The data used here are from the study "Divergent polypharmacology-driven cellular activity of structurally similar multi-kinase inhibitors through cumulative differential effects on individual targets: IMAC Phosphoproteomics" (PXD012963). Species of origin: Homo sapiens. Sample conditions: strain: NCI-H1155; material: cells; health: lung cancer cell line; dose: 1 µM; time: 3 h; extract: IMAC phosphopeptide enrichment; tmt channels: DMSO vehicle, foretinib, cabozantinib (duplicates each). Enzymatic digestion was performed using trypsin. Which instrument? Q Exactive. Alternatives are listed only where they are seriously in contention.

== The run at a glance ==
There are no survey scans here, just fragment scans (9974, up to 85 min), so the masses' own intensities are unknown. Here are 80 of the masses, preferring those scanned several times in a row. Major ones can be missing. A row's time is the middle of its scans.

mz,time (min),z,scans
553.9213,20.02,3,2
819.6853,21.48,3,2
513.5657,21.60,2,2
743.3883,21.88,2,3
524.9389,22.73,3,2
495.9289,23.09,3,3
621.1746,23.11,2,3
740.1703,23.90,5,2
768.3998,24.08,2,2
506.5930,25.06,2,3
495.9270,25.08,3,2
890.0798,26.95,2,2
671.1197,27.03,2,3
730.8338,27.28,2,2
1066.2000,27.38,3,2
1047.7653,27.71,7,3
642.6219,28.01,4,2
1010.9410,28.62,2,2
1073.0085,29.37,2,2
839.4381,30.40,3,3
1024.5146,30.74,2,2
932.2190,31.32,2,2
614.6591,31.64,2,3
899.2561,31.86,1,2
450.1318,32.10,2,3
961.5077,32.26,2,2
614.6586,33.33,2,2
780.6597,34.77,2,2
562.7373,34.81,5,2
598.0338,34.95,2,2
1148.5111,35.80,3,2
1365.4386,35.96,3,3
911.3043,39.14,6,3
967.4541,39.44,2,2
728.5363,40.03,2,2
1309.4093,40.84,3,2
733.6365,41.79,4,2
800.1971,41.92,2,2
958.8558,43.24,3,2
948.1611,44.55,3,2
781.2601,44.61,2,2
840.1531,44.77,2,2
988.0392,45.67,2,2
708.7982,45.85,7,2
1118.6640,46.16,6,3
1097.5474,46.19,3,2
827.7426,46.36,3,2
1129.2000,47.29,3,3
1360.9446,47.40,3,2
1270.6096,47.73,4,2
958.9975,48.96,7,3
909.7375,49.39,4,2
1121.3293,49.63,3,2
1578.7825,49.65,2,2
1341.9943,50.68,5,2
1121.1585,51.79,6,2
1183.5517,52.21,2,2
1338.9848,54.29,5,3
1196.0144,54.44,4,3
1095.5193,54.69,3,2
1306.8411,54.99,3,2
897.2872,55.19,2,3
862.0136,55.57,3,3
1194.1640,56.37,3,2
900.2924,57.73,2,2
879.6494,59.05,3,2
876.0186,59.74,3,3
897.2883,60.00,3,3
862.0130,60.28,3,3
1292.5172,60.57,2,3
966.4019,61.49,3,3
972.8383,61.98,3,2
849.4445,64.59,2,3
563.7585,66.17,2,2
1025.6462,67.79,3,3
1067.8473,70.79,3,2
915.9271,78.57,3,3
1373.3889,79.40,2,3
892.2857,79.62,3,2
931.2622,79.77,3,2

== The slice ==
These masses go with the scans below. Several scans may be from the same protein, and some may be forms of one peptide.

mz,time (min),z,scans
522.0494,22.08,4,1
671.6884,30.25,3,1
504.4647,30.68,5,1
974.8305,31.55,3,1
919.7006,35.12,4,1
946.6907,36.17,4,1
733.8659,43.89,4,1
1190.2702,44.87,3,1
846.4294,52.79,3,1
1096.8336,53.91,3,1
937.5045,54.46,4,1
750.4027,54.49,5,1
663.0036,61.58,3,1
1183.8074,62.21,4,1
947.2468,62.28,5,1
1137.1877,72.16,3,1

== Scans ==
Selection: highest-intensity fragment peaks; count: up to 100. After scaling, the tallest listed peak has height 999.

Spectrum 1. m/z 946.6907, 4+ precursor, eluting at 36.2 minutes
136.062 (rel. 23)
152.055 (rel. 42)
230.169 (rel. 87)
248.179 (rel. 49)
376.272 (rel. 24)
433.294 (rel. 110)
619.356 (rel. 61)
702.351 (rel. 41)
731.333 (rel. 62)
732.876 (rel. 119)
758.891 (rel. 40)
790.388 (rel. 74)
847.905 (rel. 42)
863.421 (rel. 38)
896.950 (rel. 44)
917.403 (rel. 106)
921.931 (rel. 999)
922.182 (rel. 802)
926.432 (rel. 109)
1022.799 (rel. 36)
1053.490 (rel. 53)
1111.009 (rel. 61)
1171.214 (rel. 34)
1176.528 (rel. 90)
Fragment ions: 376.272 = y1 +K(+229.16), 433.294 = y2 +G, 619.356 = y4 +AD, 863.421 = y6 +ED, 732.876 = y9^2 +K(+229.16)ED, 790.388 = y10^2 +D, 847.905 = y11^2 +D, 731.333 = b5, 917.403 = b7 +AD, 702.351 = b9^2 +EK(+229.16), 758.891 = b10^2 +L, 896.950 = b12^2 +FE, 1053.490 = b15-H3PO4^2, 1111.009 = b16-H3PO4^2, 921.931 = precursor-H3PO4^4, 230.169 = whole tag, 922.182 = precursor-H3PO4^4+i
Suggested sequence: (+229.16)-AEEGDADEK(+229.16)LFEES(+79.97)DDK(+229.16)EDEDADGK(+229.16) via the M+1 peak
ID confidence: 99%
Protein: 17S U2 SnRNP complex component HTATSF1 (HTATSF1, O43719)

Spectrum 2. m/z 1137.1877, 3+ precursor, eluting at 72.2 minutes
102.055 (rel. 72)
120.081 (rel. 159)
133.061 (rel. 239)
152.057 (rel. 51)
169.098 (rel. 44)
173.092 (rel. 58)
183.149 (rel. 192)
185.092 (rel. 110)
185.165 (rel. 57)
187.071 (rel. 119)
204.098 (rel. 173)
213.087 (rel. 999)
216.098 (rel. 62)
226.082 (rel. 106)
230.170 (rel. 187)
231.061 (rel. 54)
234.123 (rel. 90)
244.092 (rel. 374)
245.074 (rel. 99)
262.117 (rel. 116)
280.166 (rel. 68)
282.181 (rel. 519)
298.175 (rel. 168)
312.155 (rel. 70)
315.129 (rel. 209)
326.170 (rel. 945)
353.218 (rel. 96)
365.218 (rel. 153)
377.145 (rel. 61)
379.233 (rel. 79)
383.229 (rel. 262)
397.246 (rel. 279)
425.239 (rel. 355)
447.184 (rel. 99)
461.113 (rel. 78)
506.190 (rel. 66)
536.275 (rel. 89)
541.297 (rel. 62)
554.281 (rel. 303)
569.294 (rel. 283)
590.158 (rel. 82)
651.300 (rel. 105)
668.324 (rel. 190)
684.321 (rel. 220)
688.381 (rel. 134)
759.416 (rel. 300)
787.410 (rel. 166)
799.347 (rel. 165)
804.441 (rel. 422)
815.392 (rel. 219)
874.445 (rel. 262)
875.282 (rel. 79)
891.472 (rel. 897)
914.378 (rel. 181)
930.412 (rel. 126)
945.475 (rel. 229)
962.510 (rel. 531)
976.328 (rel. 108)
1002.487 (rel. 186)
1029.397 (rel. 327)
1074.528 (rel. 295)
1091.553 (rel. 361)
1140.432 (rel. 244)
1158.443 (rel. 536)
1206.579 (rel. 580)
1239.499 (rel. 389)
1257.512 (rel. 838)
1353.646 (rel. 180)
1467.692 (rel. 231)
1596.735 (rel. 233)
Fragment ions: 133.061 = y1 +N, 204.098 = y2 +A, 447.184 = y4 +NE, 804.441 = y5 +K(+229.16), 891.472 = y6 +S, 962.510 = y7 +A, 1091.553 = y8 +E, 1206.579 = y9 +D, 1353.646 = y10 +F, 1467.692 = y11 +N, 1596.735 = y12 +E, 187.071 = y2-NH3, 315.129 = y3-H2O, 787.410 = y5-NH3, 874.445 = y6-NH3, 1074.528 = y8-NH3, 668.324 = y10-H2O^2, 312.155 = internal VPD, 326.170 = internal EVP, 377.145 = internal NFD, 425.239 = internal VPDL, 461.113 = internal DDDD, 506.190 = internal ENFD, 554.281 = internal PDLVE, 688.381 = internal SK(+229.16)NE, 102.055 = Imm-E, 120.081 = Imm-F, 230.170 = whole tag
Suggested sequence: (+229.16)-LATGEDDDDEVPDLVENFDEASK(+229.16)NEAN
ID confidence: 90%
Protein: Transcription factor BTF3 (BTF3, P20290)

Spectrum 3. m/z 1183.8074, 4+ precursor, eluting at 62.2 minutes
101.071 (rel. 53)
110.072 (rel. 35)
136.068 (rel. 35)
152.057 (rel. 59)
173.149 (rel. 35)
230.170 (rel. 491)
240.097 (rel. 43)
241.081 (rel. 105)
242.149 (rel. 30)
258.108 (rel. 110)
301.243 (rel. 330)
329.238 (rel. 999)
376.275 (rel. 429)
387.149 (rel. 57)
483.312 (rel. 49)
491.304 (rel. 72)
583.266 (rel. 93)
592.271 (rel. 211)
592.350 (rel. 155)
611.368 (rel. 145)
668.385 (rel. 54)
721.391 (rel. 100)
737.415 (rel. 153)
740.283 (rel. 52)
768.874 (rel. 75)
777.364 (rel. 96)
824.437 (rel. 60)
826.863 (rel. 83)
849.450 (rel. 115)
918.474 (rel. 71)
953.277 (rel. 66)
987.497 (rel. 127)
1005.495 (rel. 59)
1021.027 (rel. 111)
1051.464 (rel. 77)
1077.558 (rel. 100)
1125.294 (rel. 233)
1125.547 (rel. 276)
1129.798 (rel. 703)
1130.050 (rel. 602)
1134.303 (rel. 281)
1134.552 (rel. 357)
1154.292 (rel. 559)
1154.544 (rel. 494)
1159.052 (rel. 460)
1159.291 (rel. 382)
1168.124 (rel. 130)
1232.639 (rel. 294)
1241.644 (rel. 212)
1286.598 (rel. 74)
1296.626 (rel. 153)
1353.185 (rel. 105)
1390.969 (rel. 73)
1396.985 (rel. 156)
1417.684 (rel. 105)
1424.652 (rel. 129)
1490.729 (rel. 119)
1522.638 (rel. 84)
Fragment ions: 376.275 = y1 +K(+229.16), 491.304 = y2 +D, 592.350 = y3 +T, 721.391 = y4 +E, 849.450 = y5 +Q, 329.238 = b1 +(+229.16)-V, 483.312 = b3 +PG, 611.368 = b4 +Q, 668.385 = b5 +G, 1051.464 = b8 +S(+79.97)SE, 918.474 = y6-H3PO4, 1005.495 = y7-H3PO4, 1241.644 = y18-H3PO4^2, 737.415 = b6-H3PO4, 824.437 = b7-H3PO4, 1296.626 = b11-H3PO4, 1490.729 = b23-H3PO4^2, 301.243 = a1, 387.149 = internal QEE, 101.071 = Imm-Q, 110.072 = Imm-H, 230.170 = whole tag
Suggested sequence: (+229.16)-VPGQGS(+79.97)SEDDLQEEEQIEQAIK(+229.16)EHLNQGSS(+79.97)QETDK(+229.16) via the M+2 peak
ID confidence: 60%
Runners-up: (+229.16)-VPGQGSS(+79.97)EDDLQEEEQIEQAIK(+229.16)EHLNQGSS(+79.97)QETDK(+229.16) via the M+2 peak [15%]; (+229.16)-VPGQGS(+79.97)SEDDLQEEEQIEQAIK(+229.16)EHLNQGS(+79.97)SQETDK(+229.16) via the M+2 peak [15%]
Positional isomers that this scan does not fully resolve.
Protein: Secretogranin-2 (SCG2, P13521)

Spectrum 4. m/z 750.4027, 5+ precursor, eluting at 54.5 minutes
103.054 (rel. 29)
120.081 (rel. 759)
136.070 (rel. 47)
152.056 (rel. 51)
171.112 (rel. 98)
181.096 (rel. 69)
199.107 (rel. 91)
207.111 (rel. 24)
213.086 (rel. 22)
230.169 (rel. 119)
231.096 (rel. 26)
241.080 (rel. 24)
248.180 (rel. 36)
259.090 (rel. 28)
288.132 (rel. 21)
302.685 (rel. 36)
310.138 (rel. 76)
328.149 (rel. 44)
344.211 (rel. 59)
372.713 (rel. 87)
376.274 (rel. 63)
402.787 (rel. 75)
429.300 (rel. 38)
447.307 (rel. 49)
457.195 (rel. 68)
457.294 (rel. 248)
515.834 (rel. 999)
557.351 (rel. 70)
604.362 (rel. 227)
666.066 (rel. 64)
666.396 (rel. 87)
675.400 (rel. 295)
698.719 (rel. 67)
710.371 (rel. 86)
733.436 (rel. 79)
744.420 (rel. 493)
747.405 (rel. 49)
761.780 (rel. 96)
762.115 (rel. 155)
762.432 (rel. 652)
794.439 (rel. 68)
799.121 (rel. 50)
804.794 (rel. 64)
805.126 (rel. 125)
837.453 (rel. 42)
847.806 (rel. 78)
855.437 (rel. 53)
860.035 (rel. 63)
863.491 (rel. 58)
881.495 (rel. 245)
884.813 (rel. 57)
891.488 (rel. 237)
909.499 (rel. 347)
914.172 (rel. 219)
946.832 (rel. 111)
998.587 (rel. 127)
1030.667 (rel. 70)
Fragment ions: 376.274 = y1 +K(+229.16), 447.307 = y2 +A, 402.787 = y3^2 +K(+229.16), 1030.667 = y5 +PE, 515.834 = y5^2, 698.719 = y11^3, 794.439 = y14^3 +SSI, 837.453 = y15^3 +E, 344.211 = b1 +(+229.16)-N, 457.294 = b2 +L, 604.362 = b3 +F, 675.400 = b4 +A, 762.432 = b5 +S, 909.499 = b6 +F, 557.351 = y6-H3PO4^2, 860.035 = y9-H3PO4^2, 998.587 = y11-H3PO4^2, 744.420 = b5-H2O, 891.488 = b6-H2O, 429.300 = a2, 171.112 = internal PT-CO, 181.096 = internal PT-H2O, 199.107 = internal PT, 213.086 = internal TE-H2O, 231.096 = internal TE, 241.080 = internal EE-H2O, 259.090 = internal EE, 310.138 = internal PTE-H2O, 328.149 = internal PTE, 120.081 = Imm-F, 230.169 = whole tag
Suggested sequence: (+229.16)-NLFASFPTEESSINYTFK(+229.16)T(+79.97)PEK(+229.16)AK(+229.16) via the M+2 peak
ID confidence: 90%
Protein: E3 SUMO-protein ligase RanBP2 (RANBP2, P49792)

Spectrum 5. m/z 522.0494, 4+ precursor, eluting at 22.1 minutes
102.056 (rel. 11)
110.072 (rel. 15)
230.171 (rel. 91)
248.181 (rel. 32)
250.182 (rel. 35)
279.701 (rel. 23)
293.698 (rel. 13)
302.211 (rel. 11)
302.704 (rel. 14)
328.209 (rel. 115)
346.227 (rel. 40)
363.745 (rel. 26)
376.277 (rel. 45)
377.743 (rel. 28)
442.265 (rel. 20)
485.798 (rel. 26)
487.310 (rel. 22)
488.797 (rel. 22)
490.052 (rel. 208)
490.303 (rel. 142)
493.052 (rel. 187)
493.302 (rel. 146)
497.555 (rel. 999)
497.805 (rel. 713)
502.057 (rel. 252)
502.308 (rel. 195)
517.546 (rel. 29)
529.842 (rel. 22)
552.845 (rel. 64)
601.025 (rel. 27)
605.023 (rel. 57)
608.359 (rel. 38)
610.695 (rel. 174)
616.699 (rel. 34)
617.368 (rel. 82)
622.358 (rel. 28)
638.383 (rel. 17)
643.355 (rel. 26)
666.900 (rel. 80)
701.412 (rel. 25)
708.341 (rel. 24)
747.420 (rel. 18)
Fragment ions: 376.277 = y1 +K(+229.16), 747.420 = y4 +ENQ, 552.845 = y5^2 +K(+229.16), 617.368 = y6^2 +E, 666.900 = y7^2 +V, 250.182 = b2^2 +(+229.16)-IR, 293.698 = b3^2 +S, 487.310 = y2-NH3, 608.359 = y6-H2O^2, 701.412 = y8-H3PO4^2, 328.209 = b4-H3PO4^2, 377.743 = b5-H3PO4^2, 442.265 = b6-H3PO4^2, 497.555 = precursor-H3PO4^4, 517.546 = precursor-H2O^4, 102.056 = Imm-E, 230.171 = whole tag, 497.805 = precursor-H3PO4^4+i
Suggested sequence: (+229.16)-IRSS(+79.97)VEK(+229.16)ENQK(+229.16)
ID confidence: 95%
Protein: Peptidyl-prolyl cis-trans isomerase G (PPIG, Q13427)

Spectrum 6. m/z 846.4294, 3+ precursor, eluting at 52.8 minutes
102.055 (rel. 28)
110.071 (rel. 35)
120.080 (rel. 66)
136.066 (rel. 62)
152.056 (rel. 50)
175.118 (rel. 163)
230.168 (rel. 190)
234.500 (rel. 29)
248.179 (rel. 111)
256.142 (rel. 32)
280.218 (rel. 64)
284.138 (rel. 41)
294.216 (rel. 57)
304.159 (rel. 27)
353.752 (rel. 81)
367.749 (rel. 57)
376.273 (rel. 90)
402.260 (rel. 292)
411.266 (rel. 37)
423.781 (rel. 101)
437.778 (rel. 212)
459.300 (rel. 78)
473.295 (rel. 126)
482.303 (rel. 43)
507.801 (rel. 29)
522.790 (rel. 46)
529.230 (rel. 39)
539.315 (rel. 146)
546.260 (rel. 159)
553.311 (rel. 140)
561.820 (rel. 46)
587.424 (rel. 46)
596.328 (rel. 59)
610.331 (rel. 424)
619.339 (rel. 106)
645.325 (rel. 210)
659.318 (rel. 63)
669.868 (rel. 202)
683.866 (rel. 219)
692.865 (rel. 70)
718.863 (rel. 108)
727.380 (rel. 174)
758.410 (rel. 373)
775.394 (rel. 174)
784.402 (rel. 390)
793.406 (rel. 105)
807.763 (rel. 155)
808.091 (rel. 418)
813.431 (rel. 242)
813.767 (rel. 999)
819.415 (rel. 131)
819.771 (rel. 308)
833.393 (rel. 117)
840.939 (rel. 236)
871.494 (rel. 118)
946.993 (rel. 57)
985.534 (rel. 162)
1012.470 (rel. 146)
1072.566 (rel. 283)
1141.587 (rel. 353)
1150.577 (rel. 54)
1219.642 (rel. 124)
Fragment ions: 175.118 = y1 +R, 304.159 = y2 +E, 546.260 = y4 +NQ, 645.325 = y5 +V, 758.410 = y6 +L, 871.494 = y7 +I, 985.534 = y8 +N, 1072.566 = y9 +S, 1219.642 = y10 +F, 587.424 = b1 +[+229.1629]-K[+229.1629], 294.216 = b1^2, 367.749 = b2^2 +F, 529.230 = y4-NH3, 402.260 = b3-H3PO4^2, 437.778 = b4-H3PO4^2, 473.295 = b5-H3PO4^2, 813.767 = precursor-H3PO4^3, 102.055 = Imm-E, 120.080 = Imm-F, 230.168 = whole tag
Suggested sequence: [+229.1629]-K[+229.1629]FS[+79.9663]AAC[+58.0055]NFSNILVNQER
ID confidence: 90%
Protein: Endonuclease/exonuclease/phosphatase family domain-containing protein 1 (EEPD1, Q7L9B9)

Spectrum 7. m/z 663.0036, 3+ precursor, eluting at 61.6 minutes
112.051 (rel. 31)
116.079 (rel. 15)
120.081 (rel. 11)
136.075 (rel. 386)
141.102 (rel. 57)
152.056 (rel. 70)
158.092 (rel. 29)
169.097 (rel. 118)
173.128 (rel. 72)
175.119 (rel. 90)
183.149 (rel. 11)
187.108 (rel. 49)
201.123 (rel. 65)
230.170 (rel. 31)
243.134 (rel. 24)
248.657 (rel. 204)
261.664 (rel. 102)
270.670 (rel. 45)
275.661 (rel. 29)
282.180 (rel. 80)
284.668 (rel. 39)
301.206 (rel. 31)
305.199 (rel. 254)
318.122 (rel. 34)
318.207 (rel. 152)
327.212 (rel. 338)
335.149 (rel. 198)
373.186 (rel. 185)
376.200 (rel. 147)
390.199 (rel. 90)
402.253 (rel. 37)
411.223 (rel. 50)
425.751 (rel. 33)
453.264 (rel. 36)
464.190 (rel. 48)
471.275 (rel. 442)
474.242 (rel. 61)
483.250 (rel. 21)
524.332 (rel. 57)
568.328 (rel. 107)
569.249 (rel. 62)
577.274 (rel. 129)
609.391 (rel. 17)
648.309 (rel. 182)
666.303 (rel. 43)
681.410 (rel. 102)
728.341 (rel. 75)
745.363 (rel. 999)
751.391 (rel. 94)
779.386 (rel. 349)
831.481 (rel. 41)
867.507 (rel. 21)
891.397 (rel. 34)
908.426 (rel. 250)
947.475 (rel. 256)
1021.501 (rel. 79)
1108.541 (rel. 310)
Fragment ions: 175.119 = y1 +R, 301.206 = b1 +[+229.1629]-A, 402.253 = b2 +T, 569.249 = b3 +S[+79.9663], 666.303 = b4 +P, 779.386 = b5 +L, 158.092 = y1-NH3, 318.122 = y2-H2O, 728.341 = y6-H2O, 891.397 = y7-H2O, 471.275 = b3-H3PO4, 568.328 = b4-H3PO4, 681.410 = b5-H3PO4, 867.507 = b7-H3PO4, 947.475 = b7-H2O, 751.391 = a5, 282.180 = internal PAL, 411.223 = internal PALE, 136.075 = Imm-Y, 230.170 = whole tag
Suggested sequence: [+229.1629]-ATS[+79.9663]PLVSLYPALEC[+58.0055]R
ID confidence: 90%
Protein: OTU domain-containing protein 5 (OTUD5, Q96G74)

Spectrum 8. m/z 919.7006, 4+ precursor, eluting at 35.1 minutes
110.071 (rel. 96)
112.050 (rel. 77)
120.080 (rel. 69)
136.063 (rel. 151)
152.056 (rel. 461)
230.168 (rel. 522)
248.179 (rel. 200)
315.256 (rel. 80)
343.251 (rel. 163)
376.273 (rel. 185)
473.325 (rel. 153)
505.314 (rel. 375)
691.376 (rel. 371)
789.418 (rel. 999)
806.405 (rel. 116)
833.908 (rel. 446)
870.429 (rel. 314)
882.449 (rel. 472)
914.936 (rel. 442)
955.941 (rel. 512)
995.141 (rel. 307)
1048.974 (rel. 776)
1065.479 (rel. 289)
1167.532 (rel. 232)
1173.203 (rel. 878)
Fragment ions: 376.273 = y1 +K(+229.16), 505.314 = y2 +E, 691.376 = y4 +AD, 806.405 = y5 +D, 789.418 = y10^2, 882.449 = y12^2 +AD, 870.429 = y17^3, 343.251 = b1 +(+229.16)-L, 1065.479 = b7, 833.908 = b10^2 +K(+229.16)ED, 955.941 = b12^2 +ED, 1048.974 = b14^2 +AD, 995.141 = b20^3, 315.256 = a1, 914.936 = precursor-NH3^4, 120.080 = Imm-F, 230.168 = whole tag
Suggested sequence: (+229.16)-LFEESDDK(+229.16)EDEDADGK(+229.16)EVEDADEK(+229.16) via the M+2 peak
ID confidence: 90%
Protein: 17S U2 SnRNP complex component HTATSF1 (HTATSF1, O43719)

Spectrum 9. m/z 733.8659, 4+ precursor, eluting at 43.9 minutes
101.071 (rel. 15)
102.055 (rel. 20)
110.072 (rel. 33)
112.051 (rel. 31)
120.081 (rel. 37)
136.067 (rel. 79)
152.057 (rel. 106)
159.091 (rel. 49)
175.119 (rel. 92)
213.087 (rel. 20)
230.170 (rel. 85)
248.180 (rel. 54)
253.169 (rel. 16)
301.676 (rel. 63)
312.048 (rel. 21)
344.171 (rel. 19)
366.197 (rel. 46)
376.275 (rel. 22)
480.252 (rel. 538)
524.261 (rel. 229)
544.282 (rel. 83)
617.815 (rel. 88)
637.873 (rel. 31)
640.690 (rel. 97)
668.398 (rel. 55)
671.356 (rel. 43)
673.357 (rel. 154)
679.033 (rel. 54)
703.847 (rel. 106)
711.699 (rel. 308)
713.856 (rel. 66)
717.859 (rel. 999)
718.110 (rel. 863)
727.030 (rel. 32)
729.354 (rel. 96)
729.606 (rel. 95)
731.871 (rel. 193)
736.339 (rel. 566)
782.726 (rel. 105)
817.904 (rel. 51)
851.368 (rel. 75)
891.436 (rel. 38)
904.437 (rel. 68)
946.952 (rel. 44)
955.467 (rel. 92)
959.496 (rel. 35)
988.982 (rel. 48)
Fragment ions: 175.119 = y1 +R, 524.261 = y3 +YW, 736.339 = y5 +PD, 851.368 = y6 +D, 301.676 = b3^2 +(+229.16)-TRD, 366.197 = b4^2 +E, 959.496 = b6 +LD, 480.252 = b6^2, 544.282 = b7^2 +Q, 617.815 = b8^2 +F, 731.871 = b10^2 +LD, 344.171 = y2-NH3, 717.859 = precursor-CH4SO^4, 729.354 = precursor-H2O^4, 729.606 = precursor-NH3^4, 101.071 = Imm-Q, 102.055 = Imm-E, 120.081 = Imm-F, 159.091 = Imm-W, 230.170 = whole tag, 718.110 = precursor-CH4SO^4+i
Suggested sequence: (+229.16)-TRDELDQFLDK(+229.16)M(+15.99)DDPDYWR
ID confidence: 99%
Protein: Ribosome biogenesis protein BOP1 (BOP1, Q14137)

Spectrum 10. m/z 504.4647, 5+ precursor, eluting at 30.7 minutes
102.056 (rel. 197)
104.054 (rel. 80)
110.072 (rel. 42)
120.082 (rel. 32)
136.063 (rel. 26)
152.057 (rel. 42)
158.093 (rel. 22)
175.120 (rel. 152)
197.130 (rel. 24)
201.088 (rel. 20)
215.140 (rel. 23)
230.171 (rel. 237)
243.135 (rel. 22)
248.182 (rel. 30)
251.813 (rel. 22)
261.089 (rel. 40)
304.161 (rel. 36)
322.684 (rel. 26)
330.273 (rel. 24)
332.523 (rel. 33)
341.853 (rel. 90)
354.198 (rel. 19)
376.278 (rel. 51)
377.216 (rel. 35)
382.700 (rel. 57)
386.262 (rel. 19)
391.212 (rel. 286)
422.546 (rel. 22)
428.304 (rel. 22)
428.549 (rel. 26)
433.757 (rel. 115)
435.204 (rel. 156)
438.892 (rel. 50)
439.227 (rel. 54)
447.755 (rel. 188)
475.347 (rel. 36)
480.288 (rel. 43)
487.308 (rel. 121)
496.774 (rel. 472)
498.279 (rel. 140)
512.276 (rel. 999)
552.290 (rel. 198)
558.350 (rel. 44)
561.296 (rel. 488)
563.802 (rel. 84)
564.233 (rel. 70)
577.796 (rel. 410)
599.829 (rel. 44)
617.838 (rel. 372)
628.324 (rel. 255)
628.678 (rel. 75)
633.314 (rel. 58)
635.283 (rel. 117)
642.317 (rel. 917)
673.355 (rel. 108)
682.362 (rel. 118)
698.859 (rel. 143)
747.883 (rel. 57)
Fragment ions: 175.120 = y1 +R, 304.161 = y2 +E, 435.204 = y3 +M, 635.283 = y5 +AE, 496.774 = y6^2 +K(+229.16), 561.296 = y7^2 +E, 617.838 = y8^2 +L, 682.362 = y9^2 +E, 747.883 = y10^2 +M, 322.684 = b3^2 +(+229.16)-ERE, 391.212 = b4^2 +H, 447.755 = b5^2 +L, 512.276 = b6^2 +E, 341.853 = b6^3, 577.796 = b7^2 +M, 642.317 = b8^2 +E, 428.549 = b8^3, 698.859 = b9^2 +L, 158.093 = y1-NH3, 552.290 = y7-H2O^2, 673.355 = y9-H2O^2, 382.700 = b4-NH3^2, 633.314 = b8-H2O^2, 201.088 = internal AE, 215.140 = internal LE-CO, 243.135 = internal LE, 261.089 = internal EM, 487.308 = internal EK(+229.16), 558.350 = internal EK(+229.16)A, 102.056 = Imm-E, 104.054 = Imm-M, 110.072 = Imm-H, 230.171 = whole tag
Suggested sequence: (+229.16)-EREHLEMELEK(+229.16)AEMER via the M+1 peak
ID confidence: 99%
Protein: Kinectin (KTN1, Q86UP2)

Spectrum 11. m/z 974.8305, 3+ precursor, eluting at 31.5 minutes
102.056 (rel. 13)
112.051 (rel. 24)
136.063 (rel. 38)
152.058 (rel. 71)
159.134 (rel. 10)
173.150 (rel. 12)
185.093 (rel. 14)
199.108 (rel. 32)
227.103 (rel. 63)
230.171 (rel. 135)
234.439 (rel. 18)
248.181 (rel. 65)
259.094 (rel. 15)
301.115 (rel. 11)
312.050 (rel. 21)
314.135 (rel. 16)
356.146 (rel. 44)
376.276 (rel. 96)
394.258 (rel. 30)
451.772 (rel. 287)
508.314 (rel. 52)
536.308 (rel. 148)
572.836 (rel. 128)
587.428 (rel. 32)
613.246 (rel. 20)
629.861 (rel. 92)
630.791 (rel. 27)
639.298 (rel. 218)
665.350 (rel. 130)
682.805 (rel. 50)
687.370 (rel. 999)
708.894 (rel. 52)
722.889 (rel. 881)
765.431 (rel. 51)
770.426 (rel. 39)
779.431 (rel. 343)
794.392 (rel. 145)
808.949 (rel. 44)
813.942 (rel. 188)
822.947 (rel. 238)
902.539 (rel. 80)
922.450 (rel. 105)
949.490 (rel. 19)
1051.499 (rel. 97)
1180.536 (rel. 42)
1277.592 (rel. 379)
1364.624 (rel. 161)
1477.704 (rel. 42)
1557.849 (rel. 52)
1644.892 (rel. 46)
Fragment ions: 376.276 = y1 +K[+229.1629], 587.428 = b1 +[+229.1629]-K[+229.1629], 394.258 = b3^2 +AE, 902.539 = b4 +D, 451.772 = b4^2, 508.314 = b5^2 +I, 572.836 = b6^2 +E, 629.861 = b7^2 +N, 687.370 = b8^2 +D, 722.889 = b9^2 +A, 1557.849 = b10 +L, 779.431 = b10^2, 1644.892 = b11 +S, 822.947 = b11^2, 630.791 = y8-H2O^2, 770.426 = b10-H2O^2, 813.942 = b11-H2O^2, 185.093 = internal SP, 199.108 = internal PE-CO, 227.103 = internal PE, 259.094 = internal EE, 301.115 = internal NDA, 314.135 = internal SPE, 356.146 = internal PEE, 613.246 = internal PEEQE, 102.056 = Imm-E, 230.171 = whole tag
Suggested sequence: [+229.1629]-K[+229.1629]AEDIENDALSPEEQEEC[+58.0055]K[+229.1629]
ID confidence: 90%
Protein: E3 SUMO-protein ligase RanBP2 (RANBP2, P49792)

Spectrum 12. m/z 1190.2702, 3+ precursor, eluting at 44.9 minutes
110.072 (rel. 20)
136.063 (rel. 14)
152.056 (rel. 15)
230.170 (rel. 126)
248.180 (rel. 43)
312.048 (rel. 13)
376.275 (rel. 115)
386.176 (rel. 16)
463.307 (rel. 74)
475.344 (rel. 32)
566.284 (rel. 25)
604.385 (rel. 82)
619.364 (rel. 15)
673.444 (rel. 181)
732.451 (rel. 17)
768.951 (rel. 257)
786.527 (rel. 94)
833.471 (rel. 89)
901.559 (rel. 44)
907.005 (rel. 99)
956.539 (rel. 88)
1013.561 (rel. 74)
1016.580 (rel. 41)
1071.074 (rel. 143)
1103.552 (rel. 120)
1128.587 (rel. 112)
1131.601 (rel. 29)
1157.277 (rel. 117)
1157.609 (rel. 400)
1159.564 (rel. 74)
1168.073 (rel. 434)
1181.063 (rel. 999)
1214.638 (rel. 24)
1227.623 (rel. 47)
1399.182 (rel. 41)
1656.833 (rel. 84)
Fragment ions: 376.275 = y1 +K(+229.16), 463.307 = y2 +S, 673.444 = y4 +PI, 786.527 = y5 +L, 901.559 = y6 +D, 1016.580 = y7 +D, 1131.601 = y8 +D, 768.951 = b8^2, 833.471 = b9^2 +E, 907.005 = b10^2 +F, 956.539 = b11^2 +V, 1013.561 = b12^2 +N, 1071.074 = b13^2 +D, 1128.587 = b14^2 +D, 1214.638 = y9-H3PO4, 1227.623 = b16-H3PO4^2, 1399.182 = b19-H3PO4^2, 1157.277 = precursor-H3PO4^3, 230.170 = whole tag, 1157.609 = precursor-H3PO4^3+i
Suggested sequence: (+229.16)-SK(+229.16)K(+229.16)GGEFDEFVNDDT(+79.97)DDDLPISK(+229.16) via the M+1 peak
ID confidence: 99%
Protein: RNA polymerase-associated protein CTR9 homolog (CTR9, Q6PD62)

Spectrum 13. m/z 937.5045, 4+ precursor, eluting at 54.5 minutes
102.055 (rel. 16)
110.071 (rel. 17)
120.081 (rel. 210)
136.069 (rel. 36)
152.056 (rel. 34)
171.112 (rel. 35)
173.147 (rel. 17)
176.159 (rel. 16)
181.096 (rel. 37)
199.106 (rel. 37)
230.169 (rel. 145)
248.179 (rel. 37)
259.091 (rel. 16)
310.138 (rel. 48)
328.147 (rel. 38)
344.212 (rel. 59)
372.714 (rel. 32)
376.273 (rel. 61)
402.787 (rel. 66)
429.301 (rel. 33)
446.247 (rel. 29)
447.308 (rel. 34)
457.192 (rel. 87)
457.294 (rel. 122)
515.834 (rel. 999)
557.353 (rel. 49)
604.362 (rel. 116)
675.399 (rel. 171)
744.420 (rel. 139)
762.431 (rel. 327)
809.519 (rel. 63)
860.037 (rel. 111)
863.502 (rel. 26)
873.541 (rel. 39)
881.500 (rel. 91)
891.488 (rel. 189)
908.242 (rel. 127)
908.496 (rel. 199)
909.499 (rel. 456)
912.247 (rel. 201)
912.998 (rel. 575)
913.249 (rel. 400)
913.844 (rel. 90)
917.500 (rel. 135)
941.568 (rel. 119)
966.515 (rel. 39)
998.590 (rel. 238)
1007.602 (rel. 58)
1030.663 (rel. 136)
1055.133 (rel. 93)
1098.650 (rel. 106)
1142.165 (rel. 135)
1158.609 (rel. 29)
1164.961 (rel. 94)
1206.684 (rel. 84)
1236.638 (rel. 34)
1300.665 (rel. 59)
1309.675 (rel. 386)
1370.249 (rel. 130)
Fragment ions: 376.273 = y1 +K(+229.16), 447.308 = y2 +A, 402.787 = y3^2 +K(+229.16), 1030.663 = y5 +PE, 515.834 = y5^2, 344.212 = b1 +(+229.16)-N, 457.294 = b2 +L, 604.362 = b3 +F, 675.399 = b4 +A, 762.431 = b5 +S, 909.499 = b6 +F, 1236.638 = b9 +PTE, 557.353 = y6-H3PO4^2, 809.519 = y8-H3PO4^2, 860.037 = y9-H3PO4^2, 941.568 = y10-H3PO4^2, 998.590 = y11-H3PO4^2, 1055.133 = y12-H3PO4^2, 1098.650 = y13-H3PO4^2, 1142.165 = y14-H3PO4^2, 1206.684 = y15-H3PO4^2, 1370.249 = y18-H3PO4^2, 744.420 = b5-H2O, 891.488 = b6-H2O, 1309.675 = b19-H3PO4^2, 429.301 = a2, 881.500 = a6, 171.112 = internal PT-CO, 181.096 = internal PT-H2O, 199.106 = internal PT, 259.091 = internal EE, 310.138 = internal PTE-H2O, 328.147 = internal PTE, 457.192 = internal PTEE, 102.055 = Imm-E, 120.081 = Imm-F, 230.169 = whole tag
Suggested sequence: (+229.16)-NLFASFPTEESSINYTFK(+229.16)T(+79.97)PEK(+229.16)AK(+229.16) via the M+1 peak
ID confidence: 99%
Protein: E3 SUMO-protein ligase RanBP2 (RANBP2, P49792)

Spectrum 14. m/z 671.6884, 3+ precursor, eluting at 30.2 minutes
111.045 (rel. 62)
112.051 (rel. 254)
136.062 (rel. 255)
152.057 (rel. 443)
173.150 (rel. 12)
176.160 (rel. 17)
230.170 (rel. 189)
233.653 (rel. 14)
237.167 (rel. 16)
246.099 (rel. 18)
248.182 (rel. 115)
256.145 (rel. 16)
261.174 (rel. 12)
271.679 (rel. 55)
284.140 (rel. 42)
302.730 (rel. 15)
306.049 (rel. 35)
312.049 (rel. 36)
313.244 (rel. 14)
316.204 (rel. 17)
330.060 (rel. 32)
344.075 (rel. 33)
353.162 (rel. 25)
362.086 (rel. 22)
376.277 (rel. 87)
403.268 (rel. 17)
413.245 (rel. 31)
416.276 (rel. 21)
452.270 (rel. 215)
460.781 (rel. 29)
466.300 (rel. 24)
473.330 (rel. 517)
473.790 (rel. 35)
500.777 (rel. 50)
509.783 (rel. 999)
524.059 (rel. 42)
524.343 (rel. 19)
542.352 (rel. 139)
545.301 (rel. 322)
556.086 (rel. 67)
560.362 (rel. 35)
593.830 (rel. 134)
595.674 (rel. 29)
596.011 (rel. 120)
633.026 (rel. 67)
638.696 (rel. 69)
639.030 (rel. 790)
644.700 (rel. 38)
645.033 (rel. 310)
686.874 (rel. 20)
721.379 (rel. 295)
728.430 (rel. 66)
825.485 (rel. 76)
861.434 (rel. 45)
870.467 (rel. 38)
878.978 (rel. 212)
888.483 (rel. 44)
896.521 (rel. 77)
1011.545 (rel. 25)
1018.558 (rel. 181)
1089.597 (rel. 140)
Fragment ions: 376.277 = y1 +K(+229.16), 473.330 = y2 +P, 237.167 = y2^2, 452.270 = b4^2, 1018.558 = b5 +D, 509.783 = b5^2, 1089.597 = b6 +A, 545.301 = b6^2, 593.830 = b7^2 +P, 686.874 = b8^2 +W, 542.352 = y3-H3PO4, 271.679 = y3-H3PO4^2, 728.430 = y4-H3PO4, 825.485 = y5-H3PO4, 413.245 = y5-H3PO4^2, 896.521 = y6-H3PO4, 1011.545 = y7-H3PO4, 500.777 = b5-H2O^2, 721.379 = b9-H3PO4^2, 638.696 = precursor-H3PO4^3, 256.145 = internal PW-CO, 284.140 = internal PW, 230.170 = whole tag, 639.030 = precursor-H3PO4^3+i
Suggested sequence: (+229.16)-K(+229.16)NSDDAPWS(+79.97)PK(+229.16) via the M+1 peak
ID confidence: 99%
Protein: Histone lysine demethylase PHF8 (PHF8, Q9UPP1)

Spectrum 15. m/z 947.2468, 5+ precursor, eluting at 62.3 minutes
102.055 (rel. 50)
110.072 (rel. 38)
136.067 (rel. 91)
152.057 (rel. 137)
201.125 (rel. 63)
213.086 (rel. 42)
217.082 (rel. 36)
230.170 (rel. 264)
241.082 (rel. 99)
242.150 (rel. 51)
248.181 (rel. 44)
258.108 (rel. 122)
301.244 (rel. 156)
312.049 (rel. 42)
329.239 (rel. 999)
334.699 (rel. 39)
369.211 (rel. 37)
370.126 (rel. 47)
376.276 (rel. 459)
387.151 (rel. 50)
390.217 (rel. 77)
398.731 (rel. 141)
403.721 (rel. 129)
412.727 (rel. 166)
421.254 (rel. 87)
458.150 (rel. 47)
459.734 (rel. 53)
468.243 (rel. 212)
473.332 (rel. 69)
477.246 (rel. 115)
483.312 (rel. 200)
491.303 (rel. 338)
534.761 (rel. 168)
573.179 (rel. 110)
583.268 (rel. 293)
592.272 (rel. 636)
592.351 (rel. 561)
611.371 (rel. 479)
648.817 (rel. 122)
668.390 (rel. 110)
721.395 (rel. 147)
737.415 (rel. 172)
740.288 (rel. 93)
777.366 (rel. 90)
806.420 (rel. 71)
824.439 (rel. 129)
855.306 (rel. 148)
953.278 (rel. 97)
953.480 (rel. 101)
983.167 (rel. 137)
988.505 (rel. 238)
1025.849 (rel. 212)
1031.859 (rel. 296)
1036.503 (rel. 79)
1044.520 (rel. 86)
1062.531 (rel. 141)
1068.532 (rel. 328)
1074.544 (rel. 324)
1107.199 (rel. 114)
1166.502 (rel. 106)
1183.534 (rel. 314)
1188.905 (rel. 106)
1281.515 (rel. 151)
Fragment ions: 376.276 = y1 +K(+229.16), 491.303 = y2 +D, 592.351 = y3 +T, 721.395 = y4 +E, 1188.905 = y26^3, 329.239 = b1 +(+229.16)-V, 483.312 = b3 +PG, 611.371 = b4 +Q, 668.390 = b5 +G, 1166.502 = b9, 1281.515 = b10 +D, 1062.531 = y8-H3PO4, 737.415 = b6-H3PO4, 824.439 = b7-H3PO4, 953.480 = b8-H3PO4, 1183.534 = b10-H3PO4, 301.244 = a1, 217.082 = internal SE, 242.150 = internal LQ, 258.108 = internal QE, 387.151 = internal QEE, 102.055 = Imm-E, 110.072 = Imm-H, 230.170 = whole tag
Suggested sequence: (+229.16)-VPGQGS(+79.97)SEDDLQEEEQIEQAIK(+229.16)EHLNQGSS(+79.97)QETDK(+229.16) via the M+2 peak
ID confidence: 35%
Runners-up: (+229.16)-VPGQGS(+79.97)SEDDLQEEEQIEQAIK(+229.16)EHLNQGS(+79.97)SQETDK(+229.16) via the M+2 peak [25%]; (+229.16)-VPGQGSS(+79.97)EDDLQEEEQIEQAIK(+229.16)EHLNQGSS(+79.97)QETDK(+229.16) via the M+2 peak [10%]; (+229.16)-VPGQGSS(+79.97)EDDLQEEEQIEQAIK(+229.16)EHLNQGS(+79.97)SQETDK(+229.16) via the M+2 peak [10%]
Positional isomers that this scan does not fully resolve.
Protein: Secretogranin-2 (SCG2, P13521), if the peptide is right

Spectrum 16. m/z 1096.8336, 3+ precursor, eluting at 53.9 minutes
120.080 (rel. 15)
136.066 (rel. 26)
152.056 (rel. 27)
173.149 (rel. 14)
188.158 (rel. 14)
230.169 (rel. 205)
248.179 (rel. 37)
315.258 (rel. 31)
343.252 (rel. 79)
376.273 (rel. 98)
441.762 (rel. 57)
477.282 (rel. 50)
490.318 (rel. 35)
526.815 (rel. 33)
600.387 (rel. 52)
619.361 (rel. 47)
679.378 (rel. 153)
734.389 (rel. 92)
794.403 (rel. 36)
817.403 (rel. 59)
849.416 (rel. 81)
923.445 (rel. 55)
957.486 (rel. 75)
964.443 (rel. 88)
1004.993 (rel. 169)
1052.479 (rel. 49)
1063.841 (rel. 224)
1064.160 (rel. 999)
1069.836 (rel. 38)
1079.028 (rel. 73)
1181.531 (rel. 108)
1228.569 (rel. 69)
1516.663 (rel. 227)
Fragment ions: 376.273 = y1 +K(+229.16), 679.378 = y4 +SSE, 794.403 = y5 +D, 923.445 = y6 +E, 1052.479 = y7 +E, 1181.531 = y8 +E, 957.486 = y12^2, 1079.028 = y14^2 +NE, 343.252 = b1 +(+229.16)-L, 490.318 = b2 +F, 619.361 = b3 +E, 734.389 = b4 +D, 849.416 = b5 +D, 964.443 = b6 +D, 1228.569 = y17-H3PO4^2, 817.403 = b10-H3PO4^2, 1004.993 = b13-H3PO4^2, 315.258 = a1, 1063.841 = precursor-H3PO4^3, 600.387 = internal EK(+229.16)L, 120.080 = Imm-F, 230.169 = whole tag
Suggested sequence: (+229.16)-LFEDDDS(+79.97)NEK(+229.16)LFDEEEDSSEK(+229.16) via the M+1 peak
ID confidence: 99%
Protein: 17S U2 SnRNP complex component HTATSF1 (HTATSF1, O43719)

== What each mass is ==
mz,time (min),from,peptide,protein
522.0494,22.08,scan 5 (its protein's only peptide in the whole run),(+229.16)-IRSS(+79.97)VEK(+229.16)ENQK(+229.16),PPIG (rests on one peptide)
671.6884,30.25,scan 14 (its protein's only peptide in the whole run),(+229.16)-K(+229.16)NSDDAPWS(+79.97)PK(+229.16) via the M+1 peak,PHF8 (rests on one peptide)
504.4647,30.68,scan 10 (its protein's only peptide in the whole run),(+229.16)-EREHLEMELEK(+229.16)AEMER via the M+1 peak,KTN1 (rests on one peptide)
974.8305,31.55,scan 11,[+229.1629]-K[+229.1629]AEDIENDALSPEEQEEC[+58.0055]K[+229.1629],RANBP2
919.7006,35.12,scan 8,(+229.16)-LFEESDDK(+229.16)EDEDADGK(+229.16)EVEDADEK(+229.16) via the M+2 peak,HTATSF1
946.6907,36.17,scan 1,(+229.16)-AEEGDADEK(+229.16)LFEES(+79.97)DDK(+229.16)EDEDADGK(+229.16) via the M+1 peak,HTATSF1
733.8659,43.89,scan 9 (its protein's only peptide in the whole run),(+229.16)-TRDELDQFLDK(+229.16)M(+15.99)DDPDYWR,BOP1 (rests on one peptide)
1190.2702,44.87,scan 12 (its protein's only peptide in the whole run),(+229.16)-SK(+229.16)K(+229.16)GGEFDEFVNDDT(+79.97)DDDLPISK(+229.16) via the M+1 peak,CTR9 (rests on one peptide)
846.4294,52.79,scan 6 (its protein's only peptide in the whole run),[+229.1629]-K[+229.1629]FS[+79.9663]AAC[+58.0055]NFSNILVNQER,EEPD1 (rests on one peptide)
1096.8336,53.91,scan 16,(+229.16)-LFEDDDS(+79.97)NEK(+229.16)LFDEEEDSSEK(+229.16) via the M+1 peak,HTATSF1
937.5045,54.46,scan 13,(+229.16)-NLFASFPTEESSINYTFK(+229.16)T(+79.97)PEK(+229.16)AK(+229.16) via the M+1 peak,RANBP2
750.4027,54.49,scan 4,(+229.16)-NLFASFPTEESSINYTFK(+229.16)T(+79.97)PEK(+229.16)AK(+229.16) via the M+2 peak,RANBP2
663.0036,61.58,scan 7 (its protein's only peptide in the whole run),[+229.1629]-ATS[+79.9663]PLVSLYPALEC[+58.0055]R,OTUD5 (rests on one peptide)
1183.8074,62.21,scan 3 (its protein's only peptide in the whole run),(+229.16)-VPGQGS(+79.97)SEDDLQEEEQIEQAIK(+229.16)EHLNQGSS(+79.97)QETDK(+229.16) via the M+2 peak (site uncertain),SCG2 (rests on one peptide)
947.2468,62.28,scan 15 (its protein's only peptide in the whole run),(+229.16)-VPGQGS(+79.97)SEDDLQEEEQIEQAIK(+229.16)EHLNQGSS(+79.97)QETDK(+229.16) via the M+2 peak (only a guess),"SCG2, if the peptide is right (rests on one peptide)"
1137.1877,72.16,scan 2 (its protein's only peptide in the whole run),(+229.16)-LATGEDDDDEVPDLVENFDEASK(+229.16)NEAN,BTF3 (rests on one peptide)

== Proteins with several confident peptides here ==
- Scans 1, 8 and 16: 3 peptides of 17S U2 SnRNP complex component HTATSF1 (HTATSF1, O43719). These scans cover residues 663-716 of its 755 residues.
- Scans 4, 11 and 13: 2 peptides of E3 SUMO-protein ligase RanBP2 (RANBP2, P49792). These scans cover residues 690-708 and 2595-2618 of its 3224 residues.